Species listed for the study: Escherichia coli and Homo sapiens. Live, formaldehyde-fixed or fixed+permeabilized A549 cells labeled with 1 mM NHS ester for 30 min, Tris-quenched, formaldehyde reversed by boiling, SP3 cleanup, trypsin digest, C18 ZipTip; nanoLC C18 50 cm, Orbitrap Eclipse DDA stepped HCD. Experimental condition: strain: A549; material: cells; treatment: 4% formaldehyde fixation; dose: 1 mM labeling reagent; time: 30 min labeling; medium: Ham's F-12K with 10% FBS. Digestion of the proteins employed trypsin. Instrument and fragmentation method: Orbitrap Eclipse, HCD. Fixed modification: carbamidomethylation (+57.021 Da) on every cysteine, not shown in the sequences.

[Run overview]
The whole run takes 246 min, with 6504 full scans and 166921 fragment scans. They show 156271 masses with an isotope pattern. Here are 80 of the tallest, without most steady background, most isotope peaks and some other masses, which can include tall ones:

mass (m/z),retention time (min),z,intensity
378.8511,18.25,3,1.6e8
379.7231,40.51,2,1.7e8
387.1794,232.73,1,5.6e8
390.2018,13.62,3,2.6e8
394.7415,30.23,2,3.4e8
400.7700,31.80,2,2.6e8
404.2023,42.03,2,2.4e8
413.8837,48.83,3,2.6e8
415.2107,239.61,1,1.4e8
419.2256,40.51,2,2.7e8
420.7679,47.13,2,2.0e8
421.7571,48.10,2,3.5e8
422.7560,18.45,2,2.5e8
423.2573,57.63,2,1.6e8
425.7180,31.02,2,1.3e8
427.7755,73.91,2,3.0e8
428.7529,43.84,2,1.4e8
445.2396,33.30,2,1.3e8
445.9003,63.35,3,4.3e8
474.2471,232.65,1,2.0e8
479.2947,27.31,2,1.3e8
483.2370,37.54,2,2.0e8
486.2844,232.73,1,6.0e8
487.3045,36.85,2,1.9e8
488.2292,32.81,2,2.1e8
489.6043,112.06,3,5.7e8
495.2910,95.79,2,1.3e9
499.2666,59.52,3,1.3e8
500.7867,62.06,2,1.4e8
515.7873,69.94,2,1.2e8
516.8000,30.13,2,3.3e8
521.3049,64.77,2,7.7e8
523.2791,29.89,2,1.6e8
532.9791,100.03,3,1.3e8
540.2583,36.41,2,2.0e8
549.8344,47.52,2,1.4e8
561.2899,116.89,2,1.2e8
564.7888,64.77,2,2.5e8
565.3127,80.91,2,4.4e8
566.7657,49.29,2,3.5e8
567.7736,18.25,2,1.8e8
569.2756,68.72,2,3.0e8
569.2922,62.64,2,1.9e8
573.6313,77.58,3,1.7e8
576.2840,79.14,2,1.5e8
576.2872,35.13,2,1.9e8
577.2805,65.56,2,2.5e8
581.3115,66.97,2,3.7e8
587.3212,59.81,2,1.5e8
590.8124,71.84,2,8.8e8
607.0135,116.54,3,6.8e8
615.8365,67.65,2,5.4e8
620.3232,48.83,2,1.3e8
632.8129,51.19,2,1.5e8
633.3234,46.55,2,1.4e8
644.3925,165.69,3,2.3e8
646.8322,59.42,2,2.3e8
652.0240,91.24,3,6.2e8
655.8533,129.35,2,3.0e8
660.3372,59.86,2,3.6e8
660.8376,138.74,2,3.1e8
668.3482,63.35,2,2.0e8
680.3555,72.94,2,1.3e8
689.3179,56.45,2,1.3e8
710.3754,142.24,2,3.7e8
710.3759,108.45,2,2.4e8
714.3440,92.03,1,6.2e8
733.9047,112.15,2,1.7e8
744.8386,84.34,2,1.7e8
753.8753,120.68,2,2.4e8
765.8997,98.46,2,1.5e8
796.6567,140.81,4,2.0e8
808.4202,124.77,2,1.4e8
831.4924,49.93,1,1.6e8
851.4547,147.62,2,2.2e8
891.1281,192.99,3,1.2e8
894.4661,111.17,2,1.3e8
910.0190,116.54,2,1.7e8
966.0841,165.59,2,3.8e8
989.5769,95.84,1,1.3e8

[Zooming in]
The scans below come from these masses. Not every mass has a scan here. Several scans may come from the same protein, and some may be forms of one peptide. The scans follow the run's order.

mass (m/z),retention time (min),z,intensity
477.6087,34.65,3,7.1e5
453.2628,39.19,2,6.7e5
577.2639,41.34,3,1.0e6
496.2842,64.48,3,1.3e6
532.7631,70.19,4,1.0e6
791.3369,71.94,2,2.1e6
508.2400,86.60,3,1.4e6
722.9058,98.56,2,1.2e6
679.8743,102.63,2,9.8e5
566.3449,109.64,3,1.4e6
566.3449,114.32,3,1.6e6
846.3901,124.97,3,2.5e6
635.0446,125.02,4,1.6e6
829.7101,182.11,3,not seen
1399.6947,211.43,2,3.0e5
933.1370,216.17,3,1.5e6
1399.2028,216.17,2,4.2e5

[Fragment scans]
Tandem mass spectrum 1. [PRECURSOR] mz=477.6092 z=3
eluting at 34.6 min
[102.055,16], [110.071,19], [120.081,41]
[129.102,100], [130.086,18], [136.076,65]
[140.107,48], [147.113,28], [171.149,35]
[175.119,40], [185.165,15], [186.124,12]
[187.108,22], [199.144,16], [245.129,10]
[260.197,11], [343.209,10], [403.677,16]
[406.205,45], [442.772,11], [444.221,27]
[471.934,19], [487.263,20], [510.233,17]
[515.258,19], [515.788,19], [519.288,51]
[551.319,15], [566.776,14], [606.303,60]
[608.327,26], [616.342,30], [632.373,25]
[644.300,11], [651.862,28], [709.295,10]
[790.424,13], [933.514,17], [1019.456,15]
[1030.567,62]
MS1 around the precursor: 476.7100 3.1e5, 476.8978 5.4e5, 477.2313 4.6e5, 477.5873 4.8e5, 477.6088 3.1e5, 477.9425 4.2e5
Candidate sequences:
- KSGKPGPFLLSGSR (confidence 0.99)
Protein: Platelet-activating factor acetylhydrolase IB subunit beta (PAFAH1B1, P43034)
Assigned peaks: imm. F = 120.081 | y1 = 175.119 | y4 = 406.205 | precursor-NH3³⁺ = 471.934 | y10²⁺ = 515.788 | y5 = 519.288 | y6 = 632.373 | y13²⁺ = 651.862 | y9 = 933.514 | y10 = 1030.567
Probable co-eluting peptide: SRAEAESM(ox)YQIK [z=3] - y1 = 147.113 | y2 = 260.197 | b4 = 444.221 | b5 = 515.258 | y4 = 551.319 | b6 = 644.300

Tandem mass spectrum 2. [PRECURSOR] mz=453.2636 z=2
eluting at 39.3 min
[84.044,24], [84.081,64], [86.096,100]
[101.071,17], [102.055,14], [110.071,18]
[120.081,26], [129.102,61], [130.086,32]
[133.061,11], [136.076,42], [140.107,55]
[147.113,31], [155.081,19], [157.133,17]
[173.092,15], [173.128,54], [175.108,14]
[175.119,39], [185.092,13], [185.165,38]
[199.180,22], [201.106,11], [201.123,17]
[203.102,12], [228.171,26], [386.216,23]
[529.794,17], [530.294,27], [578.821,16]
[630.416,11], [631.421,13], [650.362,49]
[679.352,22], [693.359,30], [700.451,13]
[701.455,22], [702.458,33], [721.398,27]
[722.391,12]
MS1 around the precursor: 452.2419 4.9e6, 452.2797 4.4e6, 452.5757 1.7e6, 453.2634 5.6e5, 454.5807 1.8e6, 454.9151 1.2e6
Candidate sequences:
- LAAAFAVSR (confidence 0.55)
Protein: Trifunctional enzyme subunit beta, mitochondrial (HADHB, P55084), if the peptide is right
Assigned peaks: imm. L/I = 86.096 | imm. F = 120.081 | a2 = 157.133 | y1 = 175.119 | a3 = 228.171 | y6 = 650.362 | y7 = 721.398

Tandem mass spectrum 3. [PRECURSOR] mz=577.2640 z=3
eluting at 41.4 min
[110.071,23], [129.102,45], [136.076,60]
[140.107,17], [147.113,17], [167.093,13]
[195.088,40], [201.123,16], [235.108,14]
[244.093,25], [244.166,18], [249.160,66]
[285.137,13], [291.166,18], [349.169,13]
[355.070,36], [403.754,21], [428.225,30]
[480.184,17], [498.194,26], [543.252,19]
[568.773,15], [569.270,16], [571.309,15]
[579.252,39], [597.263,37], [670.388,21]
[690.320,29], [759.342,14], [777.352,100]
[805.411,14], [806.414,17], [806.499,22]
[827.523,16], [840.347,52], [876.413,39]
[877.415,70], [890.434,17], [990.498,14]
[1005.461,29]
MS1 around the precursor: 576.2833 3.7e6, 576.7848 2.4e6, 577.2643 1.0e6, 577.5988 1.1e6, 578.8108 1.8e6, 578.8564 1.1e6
Candidate sequences:
- GHTDSVQDISFDHSGK (confidence 0.99)
Protein: Platelet-activating factor acetylhydrolase IB subunit beta (PAFAH1B1, P43034)
Assigned peaks: imm. H = 110.071 | y1-H2O = 129.102 | y1 = 147.113 | a2 = 167.093 | b2 = 195.088 | int(IS) = 201.123 | int(SF) = 235.108 | int(QD) = 244.093 | y3 = 291.166 | y4 = 428.225 | b5-H2O = 480.184 | b5 = 498.194 | y5 = 543.252 | a6 = 569.270 | b6-H2O = 579.252 | b6 = 597.263 | y6 = 690.320 | y7-H2O = 759.342 | y7 = 777.352 | b8 = 840.347 | y8 = 890.434 | y9 = 1005.461

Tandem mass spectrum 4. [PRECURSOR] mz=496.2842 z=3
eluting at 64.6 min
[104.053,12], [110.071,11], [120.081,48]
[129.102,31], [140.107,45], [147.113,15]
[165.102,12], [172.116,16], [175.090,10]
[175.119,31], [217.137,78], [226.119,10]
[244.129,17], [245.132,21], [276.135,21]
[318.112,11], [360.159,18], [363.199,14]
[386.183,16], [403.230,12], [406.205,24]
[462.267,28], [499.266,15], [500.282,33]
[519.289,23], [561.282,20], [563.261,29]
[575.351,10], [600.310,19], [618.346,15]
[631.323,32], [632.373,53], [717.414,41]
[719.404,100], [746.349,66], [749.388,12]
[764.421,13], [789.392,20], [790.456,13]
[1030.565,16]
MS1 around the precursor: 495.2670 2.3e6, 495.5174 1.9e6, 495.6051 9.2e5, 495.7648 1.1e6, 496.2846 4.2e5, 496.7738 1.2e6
Candidate sequences:
- KSGK(prop)PGPFLLSGSR (confidence 0.20)
- K(prop)SGKPGPFLLSGSR (confidence 0.15)
Protein: Platelet-activating factor acetylhydrolase IB subunit beta (PAFAH1B1, P43034), if the peptide is right
Assigned peaks, taking the likeliest candidate: imm. F = 120.081 | y1 = 175.119 | y4 = 406.205 | y5 = 519.289 | y6 = 632.373 | y10 = 1030.565

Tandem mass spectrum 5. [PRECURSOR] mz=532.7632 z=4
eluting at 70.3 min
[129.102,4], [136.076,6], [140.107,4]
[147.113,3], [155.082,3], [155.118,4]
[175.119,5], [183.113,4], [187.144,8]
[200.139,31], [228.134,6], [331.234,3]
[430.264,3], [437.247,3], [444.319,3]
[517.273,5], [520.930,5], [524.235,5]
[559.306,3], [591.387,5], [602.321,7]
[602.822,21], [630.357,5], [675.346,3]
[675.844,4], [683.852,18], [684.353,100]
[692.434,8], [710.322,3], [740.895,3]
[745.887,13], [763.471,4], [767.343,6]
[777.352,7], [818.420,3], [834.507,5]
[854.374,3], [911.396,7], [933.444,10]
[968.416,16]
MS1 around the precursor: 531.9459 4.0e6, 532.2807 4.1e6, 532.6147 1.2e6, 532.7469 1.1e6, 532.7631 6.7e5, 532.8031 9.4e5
Candidate sequences:
- TLK(prop)GHTDSVQDISFDHSGK (confidence 0.30)
- GNMGKILPEYLSNWTM(ox)EK with an M+1 precursor (confidence 0.15)
Protein: Platelet-activating factor acetylhydrolase IB subunit beta (PAFAH1B1, P43034), if the peptide is right
Assigned peaks, taking the likeliest candidate: y1-H2O = 129.102 | y1 = 147.113 | a2 = 187.144 | y7 = 777.352

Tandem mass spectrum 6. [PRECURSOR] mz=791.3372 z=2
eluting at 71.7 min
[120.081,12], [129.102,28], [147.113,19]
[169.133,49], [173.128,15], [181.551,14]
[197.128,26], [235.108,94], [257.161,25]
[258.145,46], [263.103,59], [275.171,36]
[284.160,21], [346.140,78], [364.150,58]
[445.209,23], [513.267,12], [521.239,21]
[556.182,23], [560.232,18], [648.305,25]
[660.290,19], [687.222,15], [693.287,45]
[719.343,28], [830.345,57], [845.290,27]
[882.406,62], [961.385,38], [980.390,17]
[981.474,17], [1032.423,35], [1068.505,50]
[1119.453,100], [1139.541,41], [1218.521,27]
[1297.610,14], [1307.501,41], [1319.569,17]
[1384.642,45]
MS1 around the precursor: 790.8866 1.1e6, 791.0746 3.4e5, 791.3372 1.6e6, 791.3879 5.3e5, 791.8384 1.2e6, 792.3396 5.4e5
Candidate sequences:
- DFTVSAMHGDMDQK (confidence 0.99)
Protein: Eukaryotic initiation factor 4A-I (EIF4A1, P60842)
Assigned peaks: imm. F = 120.081 | y1-H2O = 129.102 | y1 = 147.113 | a2 = 235.108 | y2-H2O = 257.161 | y2-NH3 = 258.145 | b2 = 263.103 | y2 = 275.171 | b3-H2O = 346.140 | b3 = 364.150 | b4-H2O = 445.209 | y4 = 521.239 | y10²⁺ = 560.232 | y12²⁺ = 660.290 | y6 = 693.287 | y7 = 830.345 | y8 = 961.385 | y9 = 1032.423 | y10 = 1119.453 | y11 = 1218.521 | b12 = 1307.501 | y12 = 1319.569

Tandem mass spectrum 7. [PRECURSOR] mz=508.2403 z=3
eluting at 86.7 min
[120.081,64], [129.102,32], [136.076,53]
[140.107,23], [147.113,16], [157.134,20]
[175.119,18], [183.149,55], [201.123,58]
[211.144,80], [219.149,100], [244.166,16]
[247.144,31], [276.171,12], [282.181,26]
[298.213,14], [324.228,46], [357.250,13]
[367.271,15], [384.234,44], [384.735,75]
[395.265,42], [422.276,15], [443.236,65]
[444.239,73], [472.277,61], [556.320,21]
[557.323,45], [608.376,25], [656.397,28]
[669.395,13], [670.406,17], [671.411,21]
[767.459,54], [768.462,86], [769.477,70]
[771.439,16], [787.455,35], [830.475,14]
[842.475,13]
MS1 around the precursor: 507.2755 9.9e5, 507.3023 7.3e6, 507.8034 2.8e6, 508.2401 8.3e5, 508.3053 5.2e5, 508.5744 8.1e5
Candidate sequences:
- SN(deam)GYEEAYSVFKK (confidence 0.85)
Protein: Platelet-activating factor acetylhydrolase IB subunit beta (PAFAH1B1, P43034)
Assigned peaks: imm. F = 120.081 | y1-H2O = 129.102 | imm. Y = 136.076 | y1 = 147.113 | y3 = 422.276 | y5 = 608.376 | y6 = 771.439 | y7 = 842.475

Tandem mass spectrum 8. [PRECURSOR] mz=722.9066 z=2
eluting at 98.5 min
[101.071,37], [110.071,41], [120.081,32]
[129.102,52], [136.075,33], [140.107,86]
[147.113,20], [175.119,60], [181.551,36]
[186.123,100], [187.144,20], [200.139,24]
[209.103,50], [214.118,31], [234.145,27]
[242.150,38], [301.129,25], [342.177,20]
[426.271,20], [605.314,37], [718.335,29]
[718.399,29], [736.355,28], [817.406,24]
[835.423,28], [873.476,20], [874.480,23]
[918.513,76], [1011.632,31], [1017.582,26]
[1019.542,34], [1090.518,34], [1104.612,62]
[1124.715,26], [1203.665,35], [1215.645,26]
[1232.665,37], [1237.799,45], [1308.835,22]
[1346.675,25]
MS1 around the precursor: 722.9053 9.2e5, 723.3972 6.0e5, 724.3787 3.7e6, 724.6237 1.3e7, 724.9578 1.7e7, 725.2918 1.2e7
Candidate sequences:
- LQK(prop)K(prop)VMELESK (confidence 0.90)
Protein: Platelet-activating factor acetylhydrolase IB subunit beta (PAFAH1B1, P43034)
Assigned peaks: imm. Q = 101.071 | y1-H2O = 129.102 | y1 = 147.113 | y2 = 234.145 | b2 = 242.150 | b3 = 426.271 | y5 = 605.314 | y6 = 736.355 | y7-H2O = 817.406 | y7 = 835.423 | y8 = 1019.542 | y9 = 1203.665

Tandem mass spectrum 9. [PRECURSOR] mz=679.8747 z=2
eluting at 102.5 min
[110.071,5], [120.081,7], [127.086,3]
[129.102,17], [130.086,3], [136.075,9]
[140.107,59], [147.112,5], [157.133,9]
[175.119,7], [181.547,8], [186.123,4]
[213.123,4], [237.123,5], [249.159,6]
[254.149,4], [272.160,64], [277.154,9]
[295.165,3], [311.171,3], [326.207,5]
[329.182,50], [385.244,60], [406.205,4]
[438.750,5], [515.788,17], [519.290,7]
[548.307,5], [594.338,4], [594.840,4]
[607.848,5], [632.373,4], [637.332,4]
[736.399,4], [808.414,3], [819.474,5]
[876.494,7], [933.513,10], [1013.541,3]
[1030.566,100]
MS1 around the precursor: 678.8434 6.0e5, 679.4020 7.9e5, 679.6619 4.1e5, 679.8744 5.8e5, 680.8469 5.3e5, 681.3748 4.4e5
Against scan 1, this peptide measures about 72.07 Da lighter. The peaks in common include scan 1's y1, y4, y5, y6, y9, y10 and y10²⁺.
Candidate sequences:
- SGK(prop)PGPFLLSGSR (confidence 0.90)
Protein: Platelet-activating factor acetylhydrolase IB subunit beta (PAFAH1B1, P43034)
Assigned peaks: imm. F = 120.081 | y1 = 175.119 | b3-H2O = 311.171 | b3 = 329.182 | y4 = 406.205 | y8²⁺ = 438.750 | y10²⁺ = 515.788 | y5 = 519.290 | y11²⁺ = 607.848 | y6 = 632.373 | y8 = 876.494 | y9 = 933.513 | y10-NH3 = 1013.541 | y10 = 1030.566

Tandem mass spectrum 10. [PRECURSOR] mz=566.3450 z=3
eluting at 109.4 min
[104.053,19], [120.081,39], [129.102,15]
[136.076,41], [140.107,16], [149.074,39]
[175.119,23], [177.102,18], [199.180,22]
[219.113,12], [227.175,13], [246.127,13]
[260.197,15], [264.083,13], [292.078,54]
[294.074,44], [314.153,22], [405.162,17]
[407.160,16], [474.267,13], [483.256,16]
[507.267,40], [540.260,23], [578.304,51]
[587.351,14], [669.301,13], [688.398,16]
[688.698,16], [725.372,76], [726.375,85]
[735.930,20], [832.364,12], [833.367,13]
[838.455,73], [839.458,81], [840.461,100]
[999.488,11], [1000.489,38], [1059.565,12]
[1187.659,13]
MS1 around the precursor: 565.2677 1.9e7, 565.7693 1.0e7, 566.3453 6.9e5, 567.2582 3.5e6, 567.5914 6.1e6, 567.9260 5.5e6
Candidate sequences:
- ILVK(prop)KEELTLEGIR (confidence 0.35)
Protein: Eukaryotic initiation factor 4A-I (EIF4A1, P60842), if the peptide is right
Assigned peaks: y1 = 175.119 | a2 = 199.180 | b2 = 227.175 | y4 = 474.267 | y5 = 587.351 | y6 = 688.398 | y12²⁺ = 735.930 | y9 = 1059.565 | y10 = 1187.659

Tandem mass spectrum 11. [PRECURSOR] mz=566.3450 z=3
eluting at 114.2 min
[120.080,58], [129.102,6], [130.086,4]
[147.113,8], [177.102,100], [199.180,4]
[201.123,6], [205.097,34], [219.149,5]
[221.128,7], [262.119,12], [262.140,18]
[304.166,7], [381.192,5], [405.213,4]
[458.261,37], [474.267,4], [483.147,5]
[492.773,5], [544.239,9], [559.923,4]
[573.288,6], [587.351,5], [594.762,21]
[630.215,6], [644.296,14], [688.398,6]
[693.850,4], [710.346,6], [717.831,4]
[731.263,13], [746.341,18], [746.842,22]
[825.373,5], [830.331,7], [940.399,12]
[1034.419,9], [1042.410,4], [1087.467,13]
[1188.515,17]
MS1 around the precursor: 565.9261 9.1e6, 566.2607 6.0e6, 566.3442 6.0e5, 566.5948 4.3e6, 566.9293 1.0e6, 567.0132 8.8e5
Candidate sequences:
- ILVKK(prop)EELTLEGIR (confidence 0.20)
- ILVK(prop)KEELTLEGIR (confidence 0.15)
Protein: Eukaryotic initiation factor 4A-I (EIF4A1, P60842), if the peptide is right
Assigned peaks, taking the likeliest candidate: a2 = 199.180 | y4 = 474.267 | y5 = 587.351 | y6 = 688.398

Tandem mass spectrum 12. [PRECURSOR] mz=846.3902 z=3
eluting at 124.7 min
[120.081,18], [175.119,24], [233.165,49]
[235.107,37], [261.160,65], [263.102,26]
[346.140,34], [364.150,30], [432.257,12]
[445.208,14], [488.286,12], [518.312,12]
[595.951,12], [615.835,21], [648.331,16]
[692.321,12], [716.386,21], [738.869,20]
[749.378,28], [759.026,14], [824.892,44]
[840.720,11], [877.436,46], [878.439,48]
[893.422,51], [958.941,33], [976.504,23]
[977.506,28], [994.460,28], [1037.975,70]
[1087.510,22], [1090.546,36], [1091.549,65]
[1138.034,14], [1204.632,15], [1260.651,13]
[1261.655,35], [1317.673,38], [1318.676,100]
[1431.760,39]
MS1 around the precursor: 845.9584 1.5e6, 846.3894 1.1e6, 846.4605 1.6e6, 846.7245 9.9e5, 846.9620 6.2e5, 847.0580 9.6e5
Against scan 6, the neutral mass is about 955.49 Da heavier. Shared peaks include that scan's b2 and b3. Shifted by that mass, divided by the ion's charge: scan 6's y10²⁺ to 1037.975 (y17²⁺ here), y12²⁺ to 1138.034 (y19²⁺ here).
Candidate sequences:
- DFTVSAMHGDMDQK(prop)ERDVIMR (confidence 0.85)
Protein: Eukaryotic initiation factor 4A-I (EIF4A1, P60842)
Assigned peaks: imm. F = 120.081 | y1 = 175.119 | a2 = 235.107 | b2 = 263.102 | b3-H2O = 346.140 | b3 = 364.150 | b4-H2O = 445.208 | y4 = 518.312 | y9²⁺ = 615.835 | y11²⁺ = 738.869 | y19³⁺ = 759.026 | y13²⁺ = 824.892 | precursor-NH3³⁺ = 840.720 | y14²⁺ = 893.422 | y15²⁺ = 958.941 | y16²⁺ = 994.460 | y17²⁺ = 1037.975 | y18²⁺ = 1087.510 | y19²⁺ = 1138.034

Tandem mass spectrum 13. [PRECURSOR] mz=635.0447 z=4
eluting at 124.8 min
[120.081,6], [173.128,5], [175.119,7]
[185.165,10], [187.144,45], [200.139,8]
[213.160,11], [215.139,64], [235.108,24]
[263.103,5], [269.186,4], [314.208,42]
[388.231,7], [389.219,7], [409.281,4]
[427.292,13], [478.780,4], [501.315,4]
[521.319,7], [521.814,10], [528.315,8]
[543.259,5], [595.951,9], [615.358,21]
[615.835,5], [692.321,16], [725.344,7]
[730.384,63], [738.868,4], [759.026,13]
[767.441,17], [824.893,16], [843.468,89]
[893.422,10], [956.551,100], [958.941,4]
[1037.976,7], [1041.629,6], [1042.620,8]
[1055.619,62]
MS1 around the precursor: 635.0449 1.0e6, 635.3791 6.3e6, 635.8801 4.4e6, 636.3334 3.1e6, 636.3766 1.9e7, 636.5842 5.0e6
Candidate sequences:
- DFTVSAMHGDMDQK(prop)ERDVIMR (confidence 0.30)
Protein: Eukaryotic initiation factor 4A-I (EIF4A1, P60842), if the peptide is right
Assigned peaks: imm. F = 120.081 | y1 = 175.119 | a2 = 235.108 | b2 = 263.103 | y14³⁺ = 595.951 | y9²⁺ = 615.835 | y17³⁺ = 692.321 | y18³⁺ = 725.344 | y11²⁺ = 738.868 | y19³⁺ = 759.026 | y13²⁺ = 824.893 | y14²⁺ = 893.422 | y15²⁺ = 958.941 | y17²⁺ = 1037.976

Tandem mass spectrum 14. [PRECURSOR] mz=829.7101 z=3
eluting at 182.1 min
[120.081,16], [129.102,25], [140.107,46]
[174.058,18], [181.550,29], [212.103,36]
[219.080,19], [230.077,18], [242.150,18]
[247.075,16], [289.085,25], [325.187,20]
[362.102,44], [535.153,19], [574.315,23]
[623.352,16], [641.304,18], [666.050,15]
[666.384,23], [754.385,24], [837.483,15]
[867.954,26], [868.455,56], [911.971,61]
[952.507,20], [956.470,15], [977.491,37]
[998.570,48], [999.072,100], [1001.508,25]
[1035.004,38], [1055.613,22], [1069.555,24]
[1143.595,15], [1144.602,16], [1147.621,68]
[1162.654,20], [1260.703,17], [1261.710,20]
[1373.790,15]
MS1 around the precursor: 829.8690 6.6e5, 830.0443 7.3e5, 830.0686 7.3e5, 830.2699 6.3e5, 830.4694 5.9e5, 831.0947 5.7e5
Candidate sequences: no peptide assigned

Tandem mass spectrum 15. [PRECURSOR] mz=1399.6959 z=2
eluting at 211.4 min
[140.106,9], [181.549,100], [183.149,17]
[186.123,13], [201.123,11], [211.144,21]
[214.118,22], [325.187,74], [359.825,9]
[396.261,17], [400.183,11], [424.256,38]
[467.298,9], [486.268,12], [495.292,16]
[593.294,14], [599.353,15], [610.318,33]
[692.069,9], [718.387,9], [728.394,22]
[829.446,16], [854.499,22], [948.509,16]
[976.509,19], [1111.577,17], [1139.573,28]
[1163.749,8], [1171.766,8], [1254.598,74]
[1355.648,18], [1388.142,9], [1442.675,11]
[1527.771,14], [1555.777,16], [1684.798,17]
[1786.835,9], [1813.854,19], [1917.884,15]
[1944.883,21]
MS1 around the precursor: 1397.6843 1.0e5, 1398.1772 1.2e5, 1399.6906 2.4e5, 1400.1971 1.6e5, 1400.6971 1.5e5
Candidate sequences:
- TLRDIETFYN(deam)TSIEEMPLNVADLI (confidence 0.99)
Protein: Eukaryotic initiation factor 4A-I (EIF4A1, P60842)
Assigned peaks: int(PLN) = 325.187 | int(NVAD) = 400.183 | int(PLNV) = 424.256 | b4 = 486.268 | int(PLNVA) = 495.292 | b5 = 599.353 | int(PLNVAD) = 610.318 | b6 = 728.394 | b7 = 829.446 | y8 = 854.499 | a8 = 948.509 | b8 = 976.509 | a9 = 1111.577 | b9 = 1139.573 | b10 = 1254.598 | b11 = 1355.648 | b12 = 1442.675 | y14-NH3 = 1527.771 | b13 = 1555.777 | b14 = 1684.798 | b15 = 1813.854 | b16 = 1944.883

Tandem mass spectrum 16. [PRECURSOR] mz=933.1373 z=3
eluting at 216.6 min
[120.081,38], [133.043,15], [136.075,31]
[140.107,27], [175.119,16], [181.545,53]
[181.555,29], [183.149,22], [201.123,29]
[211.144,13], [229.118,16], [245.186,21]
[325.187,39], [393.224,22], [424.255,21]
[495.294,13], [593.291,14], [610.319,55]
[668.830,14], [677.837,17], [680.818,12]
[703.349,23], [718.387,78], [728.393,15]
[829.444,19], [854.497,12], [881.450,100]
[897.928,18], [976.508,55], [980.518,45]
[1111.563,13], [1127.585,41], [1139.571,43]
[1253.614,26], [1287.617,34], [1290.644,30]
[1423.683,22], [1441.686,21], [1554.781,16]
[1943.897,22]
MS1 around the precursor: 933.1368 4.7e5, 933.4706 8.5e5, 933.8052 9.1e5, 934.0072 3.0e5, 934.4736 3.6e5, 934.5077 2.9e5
Against scan 15, this peptide measures about 0.99 Da lighter. Shared peaks include that scan's b6, b7, b8, b9 and y8. Moved by the same mass: scan 15's b10 to 1253.614, b12 to 1441.686, b13 to 1554.781, b16 to 1943.897.
Candidate sequences:
- TLRDIETFYNTSIEEMPLNVADLI (confidence 0.90)
Protein: Eukaryotic initiation factor 4A-I (EIF4A1, P60842)
Assigned peaks: imm. F = 120.081 | imm. Y = 136.075 | y2 = 245.186 | int(PLN) = 325.187 | int(PLNV) = 424.255 | int(PLNVA) = 495.294 | int(PLNVAD) = 610.319 | b11-H2O²⁺ = 668.830 | b11²⁺ = 677.837 | b6 = 728.393 | b7 = 829.444 | y8 = 854.497 | b15-H2O²⁺ = 897.928 | b8 = 976.508 | b9 = 1139.571 | b10 = 1253.614 | b12-H2O = 1423.683 | b12 = 1441.686 | b13 = 1554.781 | b16 = 1943.897
Probable co-eluting peptide: YFAGNLASGGAAGATSLCFVYPLDFAR [z=3] - y1 = 175.119 | y3 = 393.224 | y6 = 718.387 | y7 = 881.450 | y8 = 980.518 | y9 = 1127.585 | y10 = 1287.617

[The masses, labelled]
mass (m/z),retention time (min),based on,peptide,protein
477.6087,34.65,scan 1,KSGKPGPFLLSGSR,PAFAH1B1
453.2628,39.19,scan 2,LAAAFAVSR (uncertain),"HADHB, if the peptide is right"
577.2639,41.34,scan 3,GHTDSVQDISFDHSGK,PAFAH1B1
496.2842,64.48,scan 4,KSGK(prop)PGPFLLSGSR (only a guess),"PAFAH1B1, if the peptide is right"
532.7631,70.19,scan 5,TLK(prop)GHTDSVQDISFDHSGK (only a guess),"PAFAH1B1, if the peptide is right"
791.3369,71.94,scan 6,DFTVSAMHGDMDQK,EIF4A1
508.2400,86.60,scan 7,SN(deam)GYEEAYSVFKK,PAFAH1B1
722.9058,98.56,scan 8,LQK(prop)K(prop)VMELESK,PAFAH1B1
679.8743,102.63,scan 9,SGK(prop)PGPFLLSGSR,PAFAH1B1
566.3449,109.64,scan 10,ILVK(prop)KEELTLEGIR (only a guess),"EIF4A1, if the peptide is right"
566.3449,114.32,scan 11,ILVKK(prop)EELTLEGIR (only a guess),"EIF4A1, if the peptide is right"
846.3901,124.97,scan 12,DFTVSAMHGDMDQK(prop)ERDVIMR,EIF4A1
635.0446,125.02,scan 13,DFTVSAMHGDMDQK(prop)ERDVIMR (only a guess),"EIF4A1, if the peptide is right"
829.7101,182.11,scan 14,not assigned,-
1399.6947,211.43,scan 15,TLRDIETFYN(deam)TSIEEMPLNVADLI,EIF4A1
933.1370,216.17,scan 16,TLRDIETFYNTSIEEMPLNVADLI,EIF4A1
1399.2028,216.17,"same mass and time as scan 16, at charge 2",TLRDIETFYNTSIEEMPLNVADLI,EIF4A1

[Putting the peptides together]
- Scans 1, 3, 7, 8 and 9: 5 peptides of Platelet-activating factor acetylhydrolase IB subunit beta (PAFAH1B1, P43034). These scans cover residues 21-33, 61-71, 148-163 and 303-316 of its 410 residues. Scans 4 and 5 may belong here too.
- Scans 6, 12, 15 and 16: 3 peptides of Eukaryotic initiation factor 4A-I (EIF4A1, P60842). These scans cover residues 296-316 and 383-406 of its 406 residues. Scans 10, 11 and 13 may belong here too.